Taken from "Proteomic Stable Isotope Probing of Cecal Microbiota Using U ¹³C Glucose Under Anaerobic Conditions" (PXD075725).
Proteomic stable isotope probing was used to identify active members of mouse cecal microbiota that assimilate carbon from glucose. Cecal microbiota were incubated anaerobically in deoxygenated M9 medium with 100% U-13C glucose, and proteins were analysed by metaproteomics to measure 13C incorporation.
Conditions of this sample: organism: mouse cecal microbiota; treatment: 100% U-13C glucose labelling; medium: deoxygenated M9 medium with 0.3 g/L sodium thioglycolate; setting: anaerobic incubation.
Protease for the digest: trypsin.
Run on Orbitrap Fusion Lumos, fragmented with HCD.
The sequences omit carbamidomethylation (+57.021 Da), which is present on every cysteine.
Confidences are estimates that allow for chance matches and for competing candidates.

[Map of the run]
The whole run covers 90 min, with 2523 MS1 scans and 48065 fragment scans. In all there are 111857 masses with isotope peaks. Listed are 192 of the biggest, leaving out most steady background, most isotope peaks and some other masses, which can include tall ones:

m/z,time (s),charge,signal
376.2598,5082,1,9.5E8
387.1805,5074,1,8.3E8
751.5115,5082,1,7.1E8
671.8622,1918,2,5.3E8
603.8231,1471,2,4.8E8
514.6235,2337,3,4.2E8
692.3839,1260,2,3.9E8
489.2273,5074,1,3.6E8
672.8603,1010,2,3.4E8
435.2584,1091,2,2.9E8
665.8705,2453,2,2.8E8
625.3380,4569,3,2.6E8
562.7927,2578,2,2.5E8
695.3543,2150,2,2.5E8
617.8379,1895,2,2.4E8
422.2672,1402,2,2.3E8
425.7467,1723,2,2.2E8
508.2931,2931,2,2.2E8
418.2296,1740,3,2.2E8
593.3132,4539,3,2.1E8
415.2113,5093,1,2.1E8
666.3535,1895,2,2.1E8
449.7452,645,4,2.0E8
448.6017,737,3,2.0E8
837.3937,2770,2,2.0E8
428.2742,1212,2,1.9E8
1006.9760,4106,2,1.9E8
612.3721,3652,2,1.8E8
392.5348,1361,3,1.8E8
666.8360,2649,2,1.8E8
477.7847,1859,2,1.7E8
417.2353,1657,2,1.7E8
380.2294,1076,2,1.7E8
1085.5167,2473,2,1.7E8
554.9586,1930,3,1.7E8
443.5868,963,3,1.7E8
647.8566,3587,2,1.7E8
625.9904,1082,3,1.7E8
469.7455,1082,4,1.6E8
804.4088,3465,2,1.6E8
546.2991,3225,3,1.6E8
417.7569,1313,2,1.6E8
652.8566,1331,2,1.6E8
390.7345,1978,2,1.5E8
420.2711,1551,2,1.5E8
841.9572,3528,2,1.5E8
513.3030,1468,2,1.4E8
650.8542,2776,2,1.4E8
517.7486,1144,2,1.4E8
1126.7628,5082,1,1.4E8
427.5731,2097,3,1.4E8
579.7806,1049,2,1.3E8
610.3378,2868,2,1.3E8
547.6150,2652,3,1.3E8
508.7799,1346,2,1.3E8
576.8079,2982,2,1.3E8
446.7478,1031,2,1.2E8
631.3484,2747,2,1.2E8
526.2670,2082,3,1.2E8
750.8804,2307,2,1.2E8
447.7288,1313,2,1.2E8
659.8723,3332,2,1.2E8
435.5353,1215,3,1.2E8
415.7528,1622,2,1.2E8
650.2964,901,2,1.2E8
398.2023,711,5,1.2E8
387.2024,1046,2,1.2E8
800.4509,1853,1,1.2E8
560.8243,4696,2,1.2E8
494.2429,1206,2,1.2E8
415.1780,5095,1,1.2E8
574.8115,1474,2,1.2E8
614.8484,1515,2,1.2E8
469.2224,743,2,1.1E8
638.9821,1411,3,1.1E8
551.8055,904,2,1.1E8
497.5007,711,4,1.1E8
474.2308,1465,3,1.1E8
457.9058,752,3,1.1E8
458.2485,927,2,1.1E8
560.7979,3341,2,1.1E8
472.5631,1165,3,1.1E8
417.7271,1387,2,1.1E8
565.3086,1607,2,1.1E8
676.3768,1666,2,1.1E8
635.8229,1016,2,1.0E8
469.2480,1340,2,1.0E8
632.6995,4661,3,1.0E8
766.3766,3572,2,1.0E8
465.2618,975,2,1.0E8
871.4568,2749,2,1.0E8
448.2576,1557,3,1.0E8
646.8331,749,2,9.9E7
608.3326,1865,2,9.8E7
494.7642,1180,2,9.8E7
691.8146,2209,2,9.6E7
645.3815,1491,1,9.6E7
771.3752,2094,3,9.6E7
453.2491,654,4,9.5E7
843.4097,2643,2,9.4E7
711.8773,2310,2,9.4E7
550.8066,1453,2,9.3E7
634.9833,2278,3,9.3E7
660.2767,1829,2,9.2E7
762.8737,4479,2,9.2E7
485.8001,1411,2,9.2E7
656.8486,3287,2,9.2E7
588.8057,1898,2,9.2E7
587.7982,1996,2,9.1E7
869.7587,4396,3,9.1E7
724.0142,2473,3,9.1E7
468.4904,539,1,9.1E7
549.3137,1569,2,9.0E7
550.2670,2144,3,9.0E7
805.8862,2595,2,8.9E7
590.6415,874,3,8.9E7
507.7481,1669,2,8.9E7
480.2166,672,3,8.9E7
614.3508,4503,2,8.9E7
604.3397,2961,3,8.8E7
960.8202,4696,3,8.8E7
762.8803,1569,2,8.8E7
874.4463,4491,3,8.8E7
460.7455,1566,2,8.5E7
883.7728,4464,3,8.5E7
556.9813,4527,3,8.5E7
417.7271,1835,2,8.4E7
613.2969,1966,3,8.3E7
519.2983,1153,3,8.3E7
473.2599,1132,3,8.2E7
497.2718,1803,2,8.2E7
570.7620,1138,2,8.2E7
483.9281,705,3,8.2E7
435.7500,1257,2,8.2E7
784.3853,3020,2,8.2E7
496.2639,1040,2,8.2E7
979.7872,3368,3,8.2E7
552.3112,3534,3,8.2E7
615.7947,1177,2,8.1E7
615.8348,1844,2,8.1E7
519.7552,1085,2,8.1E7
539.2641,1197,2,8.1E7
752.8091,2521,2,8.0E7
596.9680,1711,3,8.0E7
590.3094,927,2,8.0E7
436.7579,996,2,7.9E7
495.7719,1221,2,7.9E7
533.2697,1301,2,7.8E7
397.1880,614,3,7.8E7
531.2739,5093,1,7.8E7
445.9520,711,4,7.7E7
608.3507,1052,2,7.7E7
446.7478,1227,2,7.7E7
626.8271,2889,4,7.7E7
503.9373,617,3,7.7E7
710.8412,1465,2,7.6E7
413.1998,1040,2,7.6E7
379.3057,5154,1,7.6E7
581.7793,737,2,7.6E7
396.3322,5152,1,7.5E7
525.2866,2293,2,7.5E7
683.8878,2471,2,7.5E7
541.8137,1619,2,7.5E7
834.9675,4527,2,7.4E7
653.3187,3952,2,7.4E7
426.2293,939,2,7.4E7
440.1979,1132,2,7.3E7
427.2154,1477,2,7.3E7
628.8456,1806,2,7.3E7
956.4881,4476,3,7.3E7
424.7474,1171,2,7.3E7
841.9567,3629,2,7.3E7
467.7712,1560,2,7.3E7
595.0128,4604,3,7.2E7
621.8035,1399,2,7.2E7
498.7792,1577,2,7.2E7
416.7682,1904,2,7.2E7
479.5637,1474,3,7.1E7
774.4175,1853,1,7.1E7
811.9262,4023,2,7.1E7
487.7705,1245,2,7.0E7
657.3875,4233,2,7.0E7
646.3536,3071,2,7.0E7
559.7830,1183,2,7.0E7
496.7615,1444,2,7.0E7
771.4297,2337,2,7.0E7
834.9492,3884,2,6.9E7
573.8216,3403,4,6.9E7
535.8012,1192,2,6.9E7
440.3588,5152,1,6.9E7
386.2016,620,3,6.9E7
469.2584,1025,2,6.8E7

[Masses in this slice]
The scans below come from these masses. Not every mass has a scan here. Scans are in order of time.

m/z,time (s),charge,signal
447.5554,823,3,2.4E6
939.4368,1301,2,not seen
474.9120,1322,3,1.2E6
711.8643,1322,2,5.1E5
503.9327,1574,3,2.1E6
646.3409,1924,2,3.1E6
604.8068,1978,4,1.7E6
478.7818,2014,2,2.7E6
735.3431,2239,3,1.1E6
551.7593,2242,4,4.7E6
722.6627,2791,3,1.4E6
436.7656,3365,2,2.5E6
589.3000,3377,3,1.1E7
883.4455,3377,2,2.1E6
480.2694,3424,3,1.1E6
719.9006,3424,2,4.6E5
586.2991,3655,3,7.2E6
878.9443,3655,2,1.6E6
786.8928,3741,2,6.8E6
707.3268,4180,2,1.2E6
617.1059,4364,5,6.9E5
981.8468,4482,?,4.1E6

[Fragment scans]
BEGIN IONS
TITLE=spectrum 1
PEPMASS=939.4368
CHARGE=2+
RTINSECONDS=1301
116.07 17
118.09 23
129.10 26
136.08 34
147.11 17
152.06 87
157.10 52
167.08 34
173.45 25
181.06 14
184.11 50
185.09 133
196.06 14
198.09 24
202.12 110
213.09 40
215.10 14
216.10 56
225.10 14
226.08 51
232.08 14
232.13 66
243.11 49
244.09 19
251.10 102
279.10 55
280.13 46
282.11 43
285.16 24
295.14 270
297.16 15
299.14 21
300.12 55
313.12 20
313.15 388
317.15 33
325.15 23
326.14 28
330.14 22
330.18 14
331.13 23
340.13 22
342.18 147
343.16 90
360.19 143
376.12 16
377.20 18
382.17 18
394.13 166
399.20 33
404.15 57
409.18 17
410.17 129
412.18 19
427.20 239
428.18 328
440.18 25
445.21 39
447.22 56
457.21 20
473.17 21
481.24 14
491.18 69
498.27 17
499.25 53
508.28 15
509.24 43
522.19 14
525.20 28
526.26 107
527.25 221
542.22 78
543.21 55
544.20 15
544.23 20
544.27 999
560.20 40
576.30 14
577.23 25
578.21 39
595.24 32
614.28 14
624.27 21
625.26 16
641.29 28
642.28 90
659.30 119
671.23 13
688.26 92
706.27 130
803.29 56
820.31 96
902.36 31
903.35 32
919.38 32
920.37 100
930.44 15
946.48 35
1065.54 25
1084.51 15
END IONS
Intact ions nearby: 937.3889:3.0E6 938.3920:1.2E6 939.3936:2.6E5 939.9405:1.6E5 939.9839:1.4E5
Call: none found

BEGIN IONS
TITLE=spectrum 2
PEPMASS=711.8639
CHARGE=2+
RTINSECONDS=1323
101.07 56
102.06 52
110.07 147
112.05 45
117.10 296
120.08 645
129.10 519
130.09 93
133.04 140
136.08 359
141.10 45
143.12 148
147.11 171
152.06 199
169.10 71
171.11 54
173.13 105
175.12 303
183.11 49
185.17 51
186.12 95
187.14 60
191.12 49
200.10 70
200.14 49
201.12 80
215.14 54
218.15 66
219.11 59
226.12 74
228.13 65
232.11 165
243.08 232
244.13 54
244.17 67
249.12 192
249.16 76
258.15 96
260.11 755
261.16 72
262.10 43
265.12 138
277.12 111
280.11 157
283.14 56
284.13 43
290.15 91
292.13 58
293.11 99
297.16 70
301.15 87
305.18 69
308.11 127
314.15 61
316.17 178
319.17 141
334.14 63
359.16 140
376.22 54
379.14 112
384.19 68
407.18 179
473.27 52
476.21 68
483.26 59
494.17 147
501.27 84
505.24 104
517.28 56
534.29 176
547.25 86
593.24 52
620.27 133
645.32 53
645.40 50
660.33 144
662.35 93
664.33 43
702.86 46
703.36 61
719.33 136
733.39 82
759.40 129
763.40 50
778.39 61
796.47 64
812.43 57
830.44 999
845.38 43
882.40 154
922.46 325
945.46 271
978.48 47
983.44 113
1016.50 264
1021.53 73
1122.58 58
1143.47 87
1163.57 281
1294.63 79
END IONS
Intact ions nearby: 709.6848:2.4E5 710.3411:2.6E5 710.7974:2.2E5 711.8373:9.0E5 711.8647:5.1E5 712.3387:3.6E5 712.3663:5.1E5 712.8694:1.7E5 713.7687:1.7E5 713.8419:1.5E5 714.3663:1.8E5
Call: KGDTVYVLAGEDR, probability 99%
Explained peaks:
  102.06 imm. E
  136.08 imm. Y
  169.10 b2-NH3
  175.12 y1
  186.12 b2
  283.14 b3-H2O
  284.13 b3-NH3
  290.15 y2
  301.15 b3
  384.19 b4-H2O
  473.27 a5
  476.21 y4
  483.26 b5-H2O
  501.27 b5
  547.25 y5
  660.33 y6
  664.33 b6
  702.86 p-H2O²⁺
  703.36 p-NH3²⁺
  759.40 y7
  763.40 b7
  922.46 y8
  1021.53 y9
  1122.58 y10
  1294.63 y12
Apparently also in the isolation window: FECTYVDADGSR, 2+, precursor 710.30. Ions: b2 277.12, y3 319.17, y5 505.24, y6 620.27, y7 719.33, y8 882.40, y9 983.44, y10 1143.47

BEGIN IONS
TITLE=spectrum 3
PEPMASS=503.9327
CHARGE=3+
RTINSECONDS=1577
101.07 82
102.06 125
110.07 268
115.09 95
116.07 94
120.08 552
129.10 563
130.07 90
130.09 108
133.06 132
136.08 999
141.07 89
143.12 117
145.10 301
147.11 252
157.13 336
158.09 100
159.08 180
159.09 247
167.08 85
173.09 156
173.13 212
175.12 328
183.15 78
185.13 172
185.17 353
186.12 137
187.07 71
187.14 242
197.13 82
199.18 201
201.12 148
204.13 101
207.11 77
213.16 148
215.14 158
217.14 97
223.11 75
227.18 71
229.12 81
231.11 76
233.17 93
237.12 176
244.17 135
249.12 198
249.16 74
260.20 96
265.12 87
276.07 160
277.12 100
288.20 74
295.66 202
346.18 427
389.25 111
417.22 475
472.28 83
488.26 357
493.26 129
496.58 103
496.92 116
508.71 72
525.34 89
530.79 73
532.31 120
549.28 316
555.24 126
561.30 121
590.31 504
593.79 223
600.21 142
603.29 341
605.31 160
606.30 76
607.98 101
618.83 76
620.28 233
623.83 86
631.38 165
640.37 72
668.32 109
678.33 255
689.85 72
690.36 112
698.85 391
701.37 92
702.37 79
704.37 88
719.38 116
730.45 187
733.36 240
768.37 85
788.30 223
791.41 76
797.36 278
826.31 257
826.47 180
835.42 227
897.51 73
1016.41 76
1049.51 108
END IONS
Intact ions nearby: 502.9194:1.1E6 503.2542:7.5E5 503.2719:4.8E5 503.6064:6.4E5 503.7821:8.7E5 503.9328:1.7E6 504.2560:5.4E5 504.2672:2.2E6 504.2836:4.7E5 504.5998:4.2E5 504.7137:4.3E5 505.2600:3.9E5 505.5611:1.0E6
Call: IPLHNGSLECTLR, probability 99%
Explained peaks:
  102.06 imm. E
  110.07 imm. H
  158.09 y1-NH3
  175.12 y1
  183.15 a2
  186.12 y3-H2O²⁺
  288.20 y2
  389.25 y3
  549.28 y4
  593.79 y10²⁺
  603.29 b11-NH3²⁺
  678.33 y5
  689.85 y12-H2O²⁺
  690.36 y12-H2O²⁺+i
  698.85 y12²⁺
  701.37 b7-H2O
  719.38 b7
  791.41 y6
  1049.51 y9

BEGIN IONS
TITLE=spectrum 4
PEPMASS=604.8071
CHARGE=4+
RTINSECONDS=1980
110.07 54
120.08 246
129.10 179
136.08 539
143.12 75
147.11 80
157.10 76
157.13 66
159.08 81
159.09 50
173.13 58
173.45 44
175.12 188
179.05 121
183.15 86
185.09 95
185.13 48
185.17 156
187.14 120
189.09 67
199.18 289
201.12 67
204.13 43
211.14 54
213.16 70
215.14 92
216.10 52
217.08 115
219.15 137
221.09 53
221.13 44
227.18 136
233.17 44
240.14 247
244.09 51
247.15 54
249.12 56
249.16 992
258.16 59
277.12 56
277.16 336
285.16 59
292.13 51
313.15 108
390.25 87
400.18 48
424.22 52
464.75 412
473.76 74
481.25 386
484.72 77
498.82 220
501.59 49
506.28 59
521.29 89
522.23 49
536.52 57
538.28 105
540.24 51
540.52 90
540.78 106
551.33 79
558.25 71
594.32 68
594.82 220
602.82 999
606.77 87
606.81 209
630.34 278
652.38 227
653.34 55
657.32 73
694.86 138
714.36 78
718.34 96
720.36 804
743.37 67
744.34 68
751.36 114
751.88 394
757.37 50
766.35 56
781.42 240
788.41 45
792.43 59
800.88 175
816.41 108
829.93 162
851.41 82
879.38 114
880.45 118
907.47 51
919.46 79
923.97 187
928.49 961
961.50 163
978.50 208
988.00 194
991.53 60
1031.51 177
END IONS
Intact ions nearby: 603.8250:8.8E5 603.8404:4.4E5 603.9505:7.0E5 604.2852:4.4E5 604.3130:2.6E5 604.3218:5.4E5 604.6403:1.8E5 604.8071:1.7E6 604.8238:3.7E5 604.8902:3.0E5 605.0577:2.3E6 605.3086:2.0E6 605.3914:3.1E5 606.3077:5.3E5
Call: ASVPSGASTGVNEALELRDGDKSR, probability 99%
Explained peaks:
  159.08 b2
  175.12 y1
  216.10 int. SGA
  240.14 b3-H2O
  313.15 int. PSGA
  390.25 y3
  400.18 int. GVNE
  424.22 b5-H2O
  464.75 y8-H2O²⁺
  473.76 y8²⁺
  501.59 y13³⁺
  538.28 y9²⁺
  540.52 y21⁴⁺
  540.78 y21⁴⁺+i
  594.82 y10²⁺
  630.34 y11²⁺
  657.32 b8
  694.86 y12²⁺
  720.36 y21³⁺
  743.37 y13-NH3²⁺
  751.88 y13²⁺
  829.93 y15²⁺
  880.45 y16²⁺
  923.97 y17²⁺
  928.49 y8-H2O
  988.00 y19²⁺
  1031.51 y20²⁺

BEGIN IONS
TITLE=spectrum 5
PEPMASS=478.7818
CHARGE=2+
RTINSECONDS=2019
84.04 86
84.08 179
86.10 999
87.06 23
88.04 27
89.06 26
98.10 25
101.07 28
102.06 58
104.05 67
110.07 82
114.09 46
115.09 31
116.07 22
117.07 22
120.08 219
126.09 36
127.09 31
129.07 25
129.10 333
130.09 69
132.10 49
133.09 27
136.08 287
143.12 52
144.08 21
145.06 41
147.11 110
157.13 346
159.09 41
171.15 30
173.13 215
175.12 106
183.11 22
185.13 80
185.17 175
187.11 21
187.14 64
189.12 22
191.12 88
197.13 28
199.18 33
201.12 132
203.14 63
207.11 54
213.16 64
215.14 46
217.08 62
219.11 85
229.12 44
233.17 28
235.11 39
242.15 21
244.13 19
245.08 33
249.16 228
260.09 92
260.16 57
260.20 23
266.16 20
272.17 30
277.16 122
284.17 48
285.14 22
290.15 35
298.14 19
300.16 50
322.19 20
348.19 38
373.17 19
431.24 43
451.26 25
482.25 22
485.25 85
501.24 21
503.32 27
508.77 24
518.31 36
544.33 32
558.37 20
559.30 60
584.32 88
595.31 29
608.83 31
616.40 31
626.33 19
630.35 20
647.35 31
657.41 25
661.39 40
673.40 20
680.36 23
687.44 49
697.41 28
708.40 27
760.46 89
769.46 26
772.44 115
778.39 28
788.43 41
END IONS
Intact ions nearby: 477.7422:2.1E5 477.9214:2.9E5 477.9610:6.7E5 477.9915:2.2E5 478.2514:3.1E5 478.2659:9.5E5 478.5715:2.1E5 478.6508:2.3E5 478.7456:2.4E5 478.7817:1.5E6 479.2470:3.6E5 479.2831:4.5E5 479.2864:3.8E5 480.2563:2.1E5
Call: AIDLIFHK, probability 99%
Explained peaks:
  84.08 imm. K-NH3
  86.10 imm. L/I
  88.04 imm. D
  110.07 imm. H
  120.08 imm. F
  129.10 y1-H2O
  130.09 y1-NH3
  147.11 y1
  157.13 a2
  185.13 b2
  266.16 y2-H2O
  284.17 y2
  300.16 b3
  431.24 y3
  544.33 y4
  657.41 y5
  673.40 b6
  772.44 y6
Apparently also in the isolation window: SGDLVYFR, 2+, precursor 478.75. Ions: b2 145.06, y1 175.12, b3 260.09, y2 322.19, b4 373.17, y3 485.25, y4 584.32, y5 697.41

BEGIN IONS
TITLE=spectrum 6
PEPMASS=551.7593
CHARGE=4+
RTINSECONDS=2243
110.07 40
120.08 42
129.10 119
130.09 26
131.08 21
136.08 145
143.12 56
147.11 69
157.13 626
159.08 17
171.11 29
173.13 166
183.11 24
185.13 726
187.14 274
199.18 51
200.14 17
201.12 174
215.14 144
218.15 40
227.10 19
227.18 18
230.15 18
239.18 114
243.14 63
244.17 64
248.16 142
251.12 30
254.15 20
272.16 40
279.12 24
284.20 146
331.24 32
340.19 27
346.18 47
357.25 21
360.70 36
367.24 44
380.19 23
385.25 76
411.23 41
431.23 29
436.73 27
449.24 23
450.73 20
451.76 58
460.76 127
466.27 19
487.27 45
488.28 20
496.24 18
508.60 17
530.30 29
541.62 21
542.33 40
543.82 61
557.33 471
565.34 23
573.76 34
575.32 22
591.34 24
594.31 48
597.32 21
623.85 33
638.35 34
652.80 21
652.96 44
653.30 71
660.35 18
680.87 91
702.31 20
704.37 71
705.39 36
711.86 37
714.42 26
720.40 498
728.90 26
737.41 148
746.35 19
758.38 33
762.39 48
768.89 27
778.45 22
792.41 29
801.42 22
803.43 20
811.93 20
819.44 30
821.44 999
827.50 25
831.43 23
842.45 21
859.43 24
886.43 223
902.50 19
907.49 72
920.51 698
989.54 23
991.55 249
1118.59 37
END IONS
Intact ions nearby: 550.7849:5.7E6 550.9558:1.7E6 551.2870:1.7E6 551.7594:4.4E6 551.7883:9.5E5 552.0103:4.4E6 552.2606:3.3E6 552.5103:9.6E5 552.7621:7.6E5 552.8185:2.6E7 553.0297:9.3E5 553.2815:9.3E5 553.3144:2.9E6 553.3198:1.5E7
Call: HFKDVCLMDQEYFKDTK, probability 90%
Explained peaks:
  110.07 imm. H
  120.08 imm. F
  129.10 y1-H2O
  130.09 y1-NH3
  136.08 imm. Y
  147.11 y1
  230.15 y2-H2O
  248.16 y2
  450.73 b7²⁺
  573.76 b9²⁺
  638.35 y5
  652.80 y10²⁺
  652.96 b15³⁺
  653.30 b15³⁺+i
  702.31 b11²⁺
  801.42 y6

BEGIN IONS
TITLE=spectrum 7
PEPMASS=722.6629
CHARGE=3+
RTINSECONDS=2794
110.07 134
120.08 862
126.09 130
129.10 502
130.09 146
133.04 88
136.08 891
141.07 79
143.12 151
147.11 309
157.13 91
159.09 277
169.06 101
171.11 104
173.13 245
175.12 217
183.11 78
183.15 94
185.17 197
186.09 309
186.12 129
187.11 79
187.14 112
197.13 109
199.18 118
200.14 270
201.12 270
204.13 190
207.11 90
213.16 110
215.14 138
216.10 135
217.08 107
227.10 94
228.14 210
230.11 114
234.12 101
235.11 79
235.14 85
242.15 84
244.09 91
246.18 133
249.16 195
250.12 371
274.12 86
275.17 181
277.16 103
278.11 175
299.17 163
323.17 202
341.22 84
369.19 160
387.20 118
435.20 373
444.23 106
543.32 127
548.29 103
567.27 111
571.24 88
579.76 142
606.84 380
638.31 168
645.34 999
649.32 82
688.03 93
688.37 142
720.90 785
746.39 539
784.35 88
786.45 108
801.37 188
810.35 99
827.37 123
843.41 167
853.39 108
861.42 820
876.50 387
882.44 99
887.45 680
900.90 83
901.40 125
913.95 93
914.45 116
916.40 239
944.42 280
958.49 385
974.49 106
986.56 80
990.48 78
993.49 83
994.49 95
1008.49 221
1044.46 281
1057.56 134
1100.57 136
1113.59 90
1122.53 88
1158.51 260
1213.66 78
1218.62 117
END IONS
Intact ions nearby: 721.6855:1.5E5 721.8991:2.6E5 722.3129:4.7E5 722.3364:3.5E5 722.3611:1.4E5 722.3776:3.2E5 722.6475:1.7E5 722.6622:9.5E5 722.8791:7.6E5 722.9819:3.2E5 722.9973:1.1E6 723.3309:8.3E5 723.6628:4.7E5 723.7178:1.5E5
Call: ANLMHAYDQNFDTPICAGK, probability 99%
Explained peaks:
  110.07 imm. H
  120.08 imm. F
  129.10 y1-H2O
  130.09 y1-NH3
  133.04 imm. C(cam)
  136.08 imm. Y
  147.11 y1
  169.06 b2-NH3
  186.09 b2
  186.12 y2-H2O
  187.11 y2-NH3
  200.14 int. NL-CO
  204.13 y2
  207.11 int. AY-CO
  216.10 int. DQ-CO
  217.08 int. DT
  228.14 int. NL
  235.11 int. AY
  244.09 int. DQ
  275.17 y3
  299.17 b3
  323.17 y6²⁺
  435.20 y4
  548.29 y5
  567.27 b5
  571.24 b10-NH3²⁺
  579.76 b10²⁺
  638.31 b6
  645.34 y6
  746.39 y7
  784.35 b7-NH3
  801.37 b7
  843.41 y8-H2O
  861.42 y8
  916.40 b8
  990.48 y9-H2O
  1008.49 y9
  1044.46 b9
  1122.53 y10
  1158.51 b10

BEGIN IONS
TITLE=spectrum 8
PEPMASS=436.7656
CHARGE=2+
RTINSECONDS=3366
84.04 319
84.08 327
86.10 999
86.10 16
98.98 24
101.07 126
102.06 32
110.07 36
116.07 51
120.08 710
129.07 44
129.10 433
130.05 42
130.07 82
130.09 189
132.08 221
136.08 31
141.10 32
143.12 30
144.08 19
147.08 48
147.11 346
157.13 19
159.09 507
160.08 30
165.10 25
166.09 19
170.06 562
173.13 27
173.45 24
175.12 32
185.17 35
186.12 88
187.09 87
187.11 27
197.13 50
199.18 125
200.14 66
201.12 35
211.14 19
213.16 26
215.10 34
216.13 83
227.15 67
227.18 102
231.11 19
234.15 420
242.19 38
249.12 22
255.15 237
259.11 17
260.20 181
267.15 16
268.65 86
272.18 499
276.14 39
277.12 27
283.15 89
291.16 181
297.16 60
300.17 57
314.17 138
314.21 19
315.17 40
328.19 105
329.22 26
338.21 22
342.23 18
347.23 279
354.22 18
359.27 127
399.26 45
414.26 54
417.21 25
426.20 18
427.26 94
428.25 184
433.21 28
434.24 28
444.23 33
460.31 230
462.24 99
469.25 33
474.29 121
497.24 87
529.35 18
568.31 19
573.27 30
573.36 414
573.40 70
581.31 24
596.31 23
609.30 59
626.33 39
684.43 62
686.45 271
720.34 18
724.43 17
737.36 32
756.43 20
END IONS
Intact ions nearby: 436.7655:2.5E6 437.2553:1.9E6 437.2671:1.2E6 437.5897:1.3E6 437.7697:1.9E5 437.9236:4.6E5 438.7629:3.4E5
Call: WIVDVLK, probability 99%
Explained peaks:
  84.08 imm. K-NH3
  86.10 imm. L/I
  129.10 y1-H2O
  130.09 y1-NH3
  147.11 y1
  159.09 imm. W
  242.19 y2-H2O
  260.20 y2
  272.18 a2
  300.17 b2
  314.17 int. VDV
  328.19 int. IVD
  359.27 y3
  427.26 int. IVDV
  428.25 p-NH3²⁺
  474.29 y4
  573.36 y5
  686.45 y6
Apparently also in the isolation window: GKEFFQIILSK, 3+, precursor 437.26. Ions: b2 186.12, y2 234.15, b3 315.17, y3 347.23, y4 460.31, b4 462.24, y5 573.40, b5 609.30, b6 737.36

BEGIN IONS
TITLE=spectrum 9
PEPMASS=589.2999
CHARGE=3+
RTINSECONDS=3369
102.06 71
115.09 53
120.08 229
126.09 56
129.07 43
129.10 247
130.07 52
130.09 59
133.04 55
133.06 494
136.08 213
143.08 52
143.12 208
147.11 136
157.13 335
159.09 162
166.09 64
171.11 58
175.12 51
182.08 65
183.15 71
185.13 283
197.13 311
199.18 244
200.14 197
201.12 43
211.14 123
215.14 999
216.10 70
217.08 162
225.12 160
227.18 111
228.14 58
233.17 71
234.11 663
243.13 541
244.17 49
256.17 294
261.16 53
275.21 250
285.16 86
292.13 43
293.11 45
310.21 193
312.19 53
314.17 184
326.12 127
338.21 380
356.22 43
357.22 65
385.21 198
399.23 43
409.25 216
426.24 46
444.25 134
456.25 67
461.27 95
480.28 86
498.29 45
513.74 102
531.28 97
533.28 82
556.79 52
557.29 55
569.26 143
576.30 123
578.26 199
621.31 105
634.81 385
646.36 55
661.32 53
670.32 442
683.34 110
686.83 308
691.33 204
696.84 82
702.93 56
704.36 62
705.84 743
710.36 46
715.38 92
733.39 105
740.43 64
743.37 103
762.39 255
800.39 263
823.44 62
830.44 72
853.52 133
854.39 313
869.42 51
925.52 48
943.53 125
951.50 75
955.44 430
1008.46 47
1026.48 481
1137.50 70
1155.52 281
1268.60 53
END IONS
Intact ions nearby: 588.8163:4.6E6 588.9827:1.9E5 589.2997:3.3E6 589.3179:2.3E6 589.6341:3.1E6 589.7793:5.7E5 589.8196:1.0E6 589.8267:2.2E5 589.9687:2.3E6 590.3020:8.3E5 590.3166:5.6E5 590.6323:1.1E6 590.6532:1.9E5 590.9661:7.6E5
Call: ELIAALEATYDDADKK, probability 99%
Explained peaks:
  102.06 a1
  115.09 int. AA-CO
  129.10 y1-H2O
  130.09 y1-NH3
  136.08 imm. Y
  143.08 int. AA
  147.11 y1
  157.13 int. IA-CO
  185.13 int. IA
  199.18 int. LI-CO
  215.14 a2
  225.12 b2-H2O
  227.18 int. LI
  243.13 b2
  256.17 int. IAA
  275.21 y2
  314.17 int. ALE
  338.21 b3-H2O
  356.22 b3
  385.21 int. AALE
  409.25 b4-H2O
  444.25 y4-NH3
  461.27 y4
  480.28 b5-H2O
  498.29 b5
  513.74 y9²⁺
  569.26 y10-H2O²⁺
  576.30 y5
  578.26 y10²⁺
  634.81 y11²⁺
  661.32 y12-H2O²⁺
  670.32 y12²⁺
  691.33 y6
  696.84 y13-H2O²⁺
  705.84 y13²⁺
  762.39 y14²⁺
  854.39 y7
  955.44 y8
  1008.46 y9-H2O
  1026.48 y9
  1137.50 y10-H2O
  1155.52 y10
  1268.60 y11

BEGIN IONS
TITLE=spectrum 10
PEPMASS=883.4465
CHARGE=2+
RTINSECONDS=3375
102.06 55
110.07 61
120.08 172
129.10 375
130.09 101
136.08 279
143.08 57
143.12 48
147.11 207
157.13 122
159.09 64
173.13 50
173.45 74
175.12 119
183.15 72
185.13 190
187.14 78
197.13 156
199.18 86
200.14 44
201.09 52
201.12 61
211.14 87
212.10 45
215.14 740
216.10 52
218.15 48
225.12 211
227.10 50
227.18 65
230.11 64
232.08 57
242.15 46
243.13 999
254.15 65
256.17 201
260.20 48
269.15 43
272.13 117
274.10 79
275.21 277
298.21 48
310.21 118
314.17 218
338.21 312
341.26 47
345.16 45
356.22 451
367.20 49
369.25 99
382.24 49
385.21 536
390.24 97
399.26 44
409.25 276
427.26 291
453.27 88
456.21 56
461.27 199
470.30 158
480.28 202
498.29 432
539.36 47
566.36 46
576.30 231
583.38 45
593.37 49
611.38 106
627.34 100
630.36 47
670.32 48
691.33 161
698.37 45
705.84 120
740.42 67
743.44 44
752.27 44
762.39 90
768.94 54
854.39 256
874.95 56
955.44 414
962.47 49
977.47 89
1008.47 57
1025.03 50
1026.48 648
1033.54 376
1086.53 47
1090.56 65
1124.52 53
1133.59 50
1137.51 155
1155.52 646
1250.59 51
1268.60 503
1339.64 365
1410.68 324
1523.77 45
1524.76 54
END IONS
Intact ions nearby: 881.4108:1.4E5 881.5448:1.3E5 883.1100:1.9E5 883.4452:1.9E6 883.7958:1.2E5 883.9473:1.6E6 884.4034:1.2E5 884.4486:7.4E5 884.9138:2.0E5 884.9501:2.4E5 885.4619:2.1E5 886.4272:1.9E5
The same neutral mass as scan 9, in a different charge state and at about the same time. Shared peaks include scan 9's y7, y8, y9, y10, y11, y12²⁺, y13²⁺ and y14²⁺.
Call: ELIAALEATYDDADKK, probability 99%
Explained peaks:
  102.06 a1
  129.10 y1-H2O
  130.09 y1-NH3
  136.08 imm. Y
  143.08 int. AA
  147.11 y1
  157.13 int. IA-CO
  185.13 int. IA
  199.18 int. LI-CO
  201.09 int. EA
  215.14 a2
  225.12 b2-H2O
  227.18 int. LI
  243.13 b2
  256.17 int. IAA
  275.21 y2
  298.21 int. LIA
  314.17 int. ALE
  338.21 b3-H2O
  356.22 b3
  369.25 int. LIAA
  385.21 int. AALE
  390.24 y3
  399.26 a4
  409.25 b4-H2O
  427.26 b4
  461.27 y4
  470.30 a5
  480.28 b5-H2O
  498.29 b5
  576.30 y5
  583.38 a6
  593.37 b6-H2O
  611.38 b6
  670.32 y12²⁺
  691.33 y6
  705.84 y13²⁺
  740.42 b7
  762.39 y14²⁺
  854.39 y7
  955.44 y8
  1008.47 y9-H2O
  1026.48 y9
  1137.51 y10-H2O
  1155.52 y10
  1250.59 y11-H2O
  1268.60 y11
  1339.64 y12
  1410.68 y13
  1523.77 y14
  1524.76 y14+i

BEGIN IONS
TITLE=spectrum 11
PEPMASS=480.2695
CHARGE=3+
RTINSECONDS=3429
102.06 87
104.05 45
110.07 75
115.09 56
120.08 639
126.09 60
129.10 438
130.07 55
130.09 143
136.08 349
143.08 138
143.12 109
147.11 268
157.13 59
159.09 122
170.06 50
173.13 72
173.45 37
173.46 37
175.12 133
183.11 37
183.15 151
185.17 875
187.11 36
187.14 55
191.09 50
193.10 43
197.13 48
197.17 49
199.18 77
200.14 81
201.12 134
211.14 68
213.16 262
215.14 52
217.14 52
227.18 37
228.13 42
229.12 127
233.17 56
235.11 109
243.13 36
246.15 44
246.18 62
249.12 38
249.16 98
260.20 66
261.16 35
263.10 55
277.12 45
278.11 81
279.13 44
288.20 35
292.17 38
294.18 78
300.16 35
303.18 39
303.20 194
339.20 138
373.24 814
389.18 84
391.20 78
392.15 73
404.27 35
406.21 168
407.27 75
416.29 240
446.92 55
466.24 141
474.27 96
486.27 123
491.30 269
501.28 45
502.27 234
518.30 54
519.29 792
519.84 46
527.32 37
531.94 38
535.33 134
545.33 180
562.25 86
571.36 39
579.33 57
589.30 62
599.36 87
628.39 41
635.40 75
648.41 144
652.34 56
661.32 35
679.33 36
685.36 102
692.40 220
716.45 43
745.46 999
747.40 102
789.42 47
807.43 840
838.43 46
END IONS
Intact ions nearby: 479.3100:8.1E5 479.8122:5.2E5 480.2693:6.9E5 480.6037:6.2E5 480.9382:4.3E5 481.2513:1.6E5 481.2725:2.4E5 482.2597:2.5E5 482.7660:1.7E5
Call: KYNIIDFELGVK, probability 99%
Explained peaks:
  102.06 imm. E
  120.08 imm. F
  129.10 y1-H2O
  130.09 y1-NH3
  136.08 imm. Y
  147.11 y1
  246.18 y2
  292.17 b2
  300.16 int. ELG
  303.20 y3
  389.18 b3-NH3
  391.20 int. YNI
  392.15 int. DFE
  406.21 b3
  416.29 y4
  474.27 p-H2O³⁺
  491.30 a4
  501.28 b4-H2O
  502.27 b4-NH3
  519.29 b4
  527.32 y5-H2O
  545.33 y5
  692.40 y6
  747.40 b6
  789.42 y7-H2O
  807.43 y7

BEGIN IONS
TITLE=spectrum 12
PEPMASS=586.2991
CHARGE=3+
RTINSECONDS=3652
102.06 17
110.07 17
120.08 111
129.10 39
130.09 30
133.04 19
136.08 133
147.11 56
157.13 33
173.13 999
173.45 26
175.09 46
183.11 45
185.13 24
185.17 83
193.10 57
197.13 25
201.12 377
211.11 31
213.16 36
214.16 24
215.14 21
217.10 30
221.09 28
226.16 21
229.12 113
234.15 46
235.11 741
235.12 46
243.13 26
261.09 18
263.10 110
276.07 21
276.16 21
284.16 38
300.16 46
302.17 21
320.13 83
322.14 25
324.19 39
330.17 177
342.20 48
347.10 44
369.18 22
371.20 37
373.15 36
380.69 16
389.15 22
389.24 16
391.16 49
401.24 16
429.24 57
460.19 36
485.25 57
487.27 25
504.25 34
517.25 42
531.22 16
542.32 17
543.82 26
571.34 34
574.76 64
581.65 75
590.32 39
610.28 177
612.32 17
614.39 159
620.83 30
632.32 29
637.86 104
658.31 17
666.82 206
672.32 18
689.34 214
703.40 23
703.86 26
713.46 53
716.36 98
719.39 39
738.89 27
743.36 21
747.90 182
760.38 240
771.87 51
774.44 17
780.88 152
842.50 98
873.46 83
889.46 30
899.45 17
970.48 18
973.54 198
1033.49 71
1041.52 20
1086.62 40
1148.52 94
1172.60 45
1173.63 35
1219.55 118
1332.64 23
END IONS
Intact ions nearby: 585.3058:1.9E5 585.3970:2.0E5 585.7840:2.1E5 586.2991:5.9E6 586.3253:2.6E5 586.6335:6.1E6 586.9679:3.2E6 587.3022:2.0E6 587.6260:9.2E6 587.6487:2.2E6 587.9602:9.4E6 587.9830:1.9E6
Call: DFGYTSIMEVPKIEK, probability 99%
Explained peaks:
  102.06 imm. E
  120.08 imm. F
  129.10 y1-H2O
  130.09 y1-NH3
  136.08 imm. Y
  147.11 y1
  235.11 a2
  263.10 b2
  276.16 y2
  284.16 int. TSI-H2O
  302.17 int. TSI
  320.13 b3
  322.14 int. GYT
  389.24 y3
  487.27 y8²⁺
  543.82 y9²⁺
  614.39 y5
  637.86 y11²⁺
  713.46 y6
  719.39 y12²⁺
  738.89 y13-H2O²⁺
  747.90 y13²⁺
  842.50 y7
  973.54 y8
  1086.62 y9

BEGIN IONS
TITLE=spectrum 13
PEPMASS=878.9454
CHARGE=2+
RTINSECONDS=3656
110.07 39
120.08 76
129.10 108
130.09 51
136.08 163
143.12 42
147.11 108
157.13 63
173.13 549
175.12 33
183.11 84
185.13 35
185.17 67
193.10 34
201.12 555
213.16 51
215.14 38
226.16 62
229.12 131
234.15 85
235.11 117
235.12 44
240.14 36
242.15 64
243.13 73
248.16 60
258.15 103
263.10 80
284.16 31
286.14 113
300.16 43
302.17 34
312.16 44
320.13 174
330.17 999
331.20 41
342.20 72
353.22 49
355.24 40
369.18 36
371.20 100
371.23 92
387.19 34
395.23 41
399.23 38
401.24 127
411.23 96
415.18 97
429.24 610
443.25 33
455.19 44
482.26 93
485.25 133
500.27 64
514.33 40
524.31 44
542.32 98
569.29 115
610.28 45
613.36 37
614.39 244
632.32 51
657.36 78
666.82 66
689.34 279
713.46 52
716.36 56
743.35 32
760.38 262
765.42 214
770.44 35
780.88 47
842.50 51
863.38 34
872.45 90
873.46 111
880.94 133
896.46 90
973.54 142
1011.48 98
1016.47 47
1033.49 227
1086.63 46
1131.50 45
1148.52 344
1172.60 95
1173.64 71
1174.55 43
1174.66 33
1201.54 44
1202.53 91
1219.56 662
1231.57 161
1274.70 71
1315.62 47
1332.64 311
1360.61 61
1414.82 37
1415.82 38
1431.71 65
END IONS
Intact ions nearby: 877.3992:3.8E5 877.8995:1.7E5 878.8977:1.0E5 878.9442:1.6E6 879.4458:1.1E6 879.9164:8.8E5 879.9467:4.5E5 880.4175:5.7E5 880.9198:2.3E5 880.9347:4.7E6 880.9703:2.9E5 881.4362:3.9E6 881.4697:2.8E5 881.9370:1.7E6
The same neutral mass as scan 12, at another charge and at about the same time. Recurring here: that scan's b2, b3, y1, y5, y6, y7, y8 and y9.
Call: DFGYTSIMEVPKIEK, probability 90%
Explained peaks:
  120.08 imm. F
  129.10 y1-H2O
  130.09 y1-NH3
  136.08 imm. Y
  147.11 y1
  235.11 a2
  258.15 y2-H2O
  263.10 b2
  320.13 b3
  371.23 y3-H2O
  614.39 y5
  713.46 y6
  842.50 y7
  973.54 y8
  1086.63 y9
  1274.70 y11

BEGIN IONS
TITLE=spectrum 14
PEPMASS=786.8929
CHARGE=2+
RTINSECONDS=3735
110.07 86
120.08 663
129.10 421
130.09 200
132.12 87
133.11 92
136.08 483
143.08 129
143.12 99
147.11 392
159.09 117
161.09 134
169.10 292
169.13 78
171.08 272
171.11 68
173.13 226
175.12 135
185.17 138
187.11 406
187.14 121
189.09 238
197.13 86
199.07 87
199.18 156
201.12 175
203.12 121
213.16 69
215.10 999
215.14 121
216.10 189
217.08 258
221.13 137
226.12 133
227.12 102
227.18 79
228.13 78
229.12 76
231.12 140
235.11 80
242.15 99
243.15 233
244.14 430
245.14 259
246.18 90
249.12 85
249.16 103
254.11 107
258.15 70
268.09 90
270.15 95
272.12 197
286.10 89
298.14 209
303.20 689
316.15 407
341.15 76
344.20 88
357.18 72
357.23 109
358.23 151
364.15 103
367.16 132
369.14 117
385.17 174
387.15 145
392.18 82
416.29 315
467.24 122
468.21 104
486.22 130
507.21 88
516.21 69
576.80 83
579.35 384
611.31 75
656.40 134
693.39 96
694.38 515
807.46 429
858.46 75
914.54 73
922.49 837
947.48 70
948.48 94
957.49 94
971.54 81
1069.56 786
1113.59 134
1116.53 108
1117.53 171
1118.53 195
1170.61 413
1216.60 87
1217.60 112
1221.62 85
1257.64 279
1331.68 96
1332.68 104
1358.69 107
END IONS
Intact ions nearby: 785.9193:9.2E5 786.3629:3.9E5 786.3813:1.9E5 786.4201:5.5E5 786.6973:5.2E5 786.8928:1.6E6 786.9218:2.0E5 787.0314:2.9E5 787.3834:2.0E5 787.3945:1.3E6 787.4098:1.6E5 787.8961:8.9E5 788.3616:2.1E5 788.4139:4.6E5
Call: VDTSTFDIDYIGVK, probability 99%
Explained peaks:
  120.08 imm. F
  129.10 y1-H2O
  130.09 y1-NH3
  136.08 imm. Y
  143.12 int. IG-CO
  147.11 y1
  161.09 int. TS-CO
  171.08 int. TS-H2O
  171.11 int. IG
  187.11 a2
  189.09 int. TS
  199.07 int. DT-H2O
  201.12 int. DI-CO
  215.10 b2
  217.08 int. DT
  221.13 int. TF-CO
  229.12 int. DI
  231.12 int. TF-H2O
  246.18 y2
  249.12 int. TF
  298.14 b3-H2O
  303.20 y3
  316.15 b3
  364.15 int. TFD
  385.17 b4-H2O
  392.18 int. IDY
  416.29 y4
  486.22 b5-H2O
  507.21 int. DIDY
  576.80 y10-H2O²⁺
  579.35 y5
  694.38 y6
  807.46 y7
  922.49 y8
  1069.56 y9
  1170.61 y10
  1257.64 y11
  1358.69 y12

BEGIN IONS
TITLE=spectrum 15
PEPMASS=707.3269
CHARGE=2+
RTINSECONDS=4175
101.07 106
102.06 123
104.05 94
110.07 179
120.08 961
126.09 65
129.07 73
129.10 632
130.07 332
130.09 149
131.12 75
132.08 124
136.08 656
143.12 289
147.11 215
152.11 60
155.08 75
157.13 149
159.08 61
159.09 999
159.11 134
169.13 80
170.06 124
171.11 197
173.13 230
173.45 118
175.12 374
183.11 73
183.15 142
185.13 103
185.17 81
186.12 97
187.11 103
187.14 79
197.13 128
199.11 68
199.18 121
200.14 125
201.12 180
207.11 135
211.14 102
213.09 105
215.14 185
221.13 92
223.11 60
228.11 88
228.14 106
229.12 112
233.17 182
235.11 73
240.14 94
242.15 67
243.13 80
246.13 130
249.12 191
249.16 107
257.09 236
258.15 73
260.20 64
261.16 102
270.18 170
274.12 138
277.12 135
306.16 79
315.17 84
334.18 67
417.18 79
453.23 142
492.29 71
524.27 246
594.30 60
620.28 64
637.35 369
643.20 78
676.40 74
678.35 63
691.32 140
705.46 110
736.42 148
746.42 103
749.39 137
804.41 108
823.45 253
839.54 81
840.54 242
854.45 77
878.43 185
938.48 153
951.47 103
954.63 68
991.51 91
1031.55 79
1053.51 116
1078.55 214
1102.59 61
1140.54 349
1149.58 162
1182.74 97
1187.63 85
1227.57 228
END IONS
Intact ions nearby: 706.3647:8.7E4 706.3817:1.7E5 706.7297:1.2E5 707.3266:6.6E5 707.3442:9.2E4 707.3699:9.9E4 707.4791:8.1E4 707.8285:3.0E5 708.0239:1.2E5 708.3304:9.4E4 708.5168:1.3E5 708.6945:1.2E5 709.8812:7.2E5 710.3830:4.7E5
Call: WSSDDSVLAFMR, probability 99%
Explained peaks:
  104.05 imm. M
  120.08 imm. F
  159.09 imm. W
  175.12 y1
  246.13 a2
  274.12 b2
  306.16 y2
  453.23 y3
  524.27 y4
  637.35 y5
  736.42 y6
  823.45 y7
  938.48 y8
  1053.51 y9
  1140.54 y10
  1227.57 y11
Apparently also in the isolation window: SVFEFLACDAVR, 2+, precursor 707.35. Ions: b2 187.11, b3 334.18, y5 620.28, y6 691.32, y7 804.41, y8 951.47

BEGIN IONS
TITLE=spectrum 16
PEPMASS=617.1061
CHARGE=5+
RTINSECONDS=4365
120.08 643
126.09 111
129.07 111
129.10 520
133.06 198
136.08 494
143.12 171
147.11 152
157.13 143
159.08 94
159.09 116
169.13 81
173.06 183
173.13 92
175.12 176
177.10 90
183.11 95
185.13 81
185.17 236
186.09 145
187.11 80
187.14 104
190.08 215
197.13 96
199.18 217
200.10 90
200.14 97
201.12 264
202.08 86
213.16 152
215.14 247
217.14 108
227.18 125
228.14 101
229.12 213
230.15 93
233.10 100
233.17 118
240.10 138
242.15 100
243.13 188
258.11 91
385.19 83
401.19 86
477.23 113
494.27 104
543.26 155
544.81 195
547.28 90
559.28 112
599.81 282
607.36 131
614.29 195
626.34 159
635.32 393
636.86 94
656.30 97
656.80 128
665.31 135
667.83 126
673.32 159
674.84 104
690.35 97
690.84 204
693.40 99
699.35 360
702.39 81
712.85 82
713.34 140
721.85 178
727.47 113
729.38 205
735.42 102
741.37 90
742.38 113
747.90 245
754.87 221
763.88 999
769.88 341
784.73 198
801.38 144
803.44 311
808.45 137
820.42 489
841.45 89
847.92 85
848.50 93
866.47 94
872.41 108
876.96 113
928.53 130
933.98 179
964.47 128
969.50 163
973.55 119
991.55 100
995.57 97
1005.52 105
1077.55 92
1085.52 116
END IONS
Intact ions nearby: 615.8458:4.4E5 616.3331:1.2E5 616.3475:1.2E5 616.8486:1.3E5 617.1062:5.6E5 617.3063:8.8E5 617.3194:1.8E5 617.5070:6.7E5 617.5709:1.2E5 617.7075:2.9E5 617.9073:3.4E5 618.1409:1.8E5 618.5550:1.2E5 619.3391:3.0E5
Call: TKENAEQANSAANLIEQAIEDVKHGNMR, probability 99%
Explained peaks:
  175.12 y1
  230.15 b2
  401.19 b7²⁺
  477.23 y4
  543.26 y9²⁺
  547.28 y14³⁺
  599.81 y10²⁺
  614.29 y5
  635.32 y11²⁺
  656.80 b13-NH3²⁺
  665.31 b13²⁺
  673.32 b6
  690.35 y12-H2O²⁺
  690.84 y12-NH3²⁺
  699.35 y12²⁺
  712.85 b14-H2O²⁺
  713.34 b14-NH3²⁺
  721.85 b14²⁺
  742.38 y6
  754.87 y13-H2O²⁺
  763.88 y13²⁺
  769.88 b15-NH3²⁺
  801.38 b7
  820.42 y14²⁺
  841.45 y7
  872.41 b8
  876.96 y15²⁺
  933.98 y16²⁺
  969.50 y17²⁺
  1085.52 y9

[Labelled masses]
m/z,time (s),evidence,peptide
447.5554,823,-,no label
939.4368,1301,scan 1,no label
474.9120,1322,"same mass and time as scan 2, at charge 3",KGDTVYVLAGEDR
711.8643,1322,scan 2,KGDTVYVLAGEDR
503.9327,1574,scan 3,IPLHNGSLECTLR
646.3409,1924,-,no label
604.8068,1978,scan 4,ASVPSGASTGVNEALELRDGDKSR
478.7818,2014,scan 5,AIDLIFHK
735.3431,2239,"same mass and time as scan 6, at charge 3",HFKDVCLMDQEYFKDTK
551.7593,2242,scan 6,HFKDVCLMDQEYFKDTK
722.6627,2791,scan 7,ANLMHAYDQNFDTPICAGK
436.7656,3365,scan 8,WIVDVLK
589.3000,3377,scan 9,ELIAALEATYDDADKK
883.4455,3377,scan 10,ELIAALEATYDDADKK
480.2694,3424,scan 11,KYNIIDFELGVK
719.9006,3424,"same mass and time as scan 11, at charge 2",KYNIIDFELGVK
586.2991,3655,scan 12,DFGYTSIMEVPKIEK
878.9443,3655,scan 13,DFGYTSIMEVPKIEK
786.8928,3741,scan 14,VDTSTFDIDYIGVK
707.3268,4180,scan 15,WSSDDSVLAFMR
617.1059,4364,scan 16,TKENAEQANSAANLIEQAIEDVKHGNMR
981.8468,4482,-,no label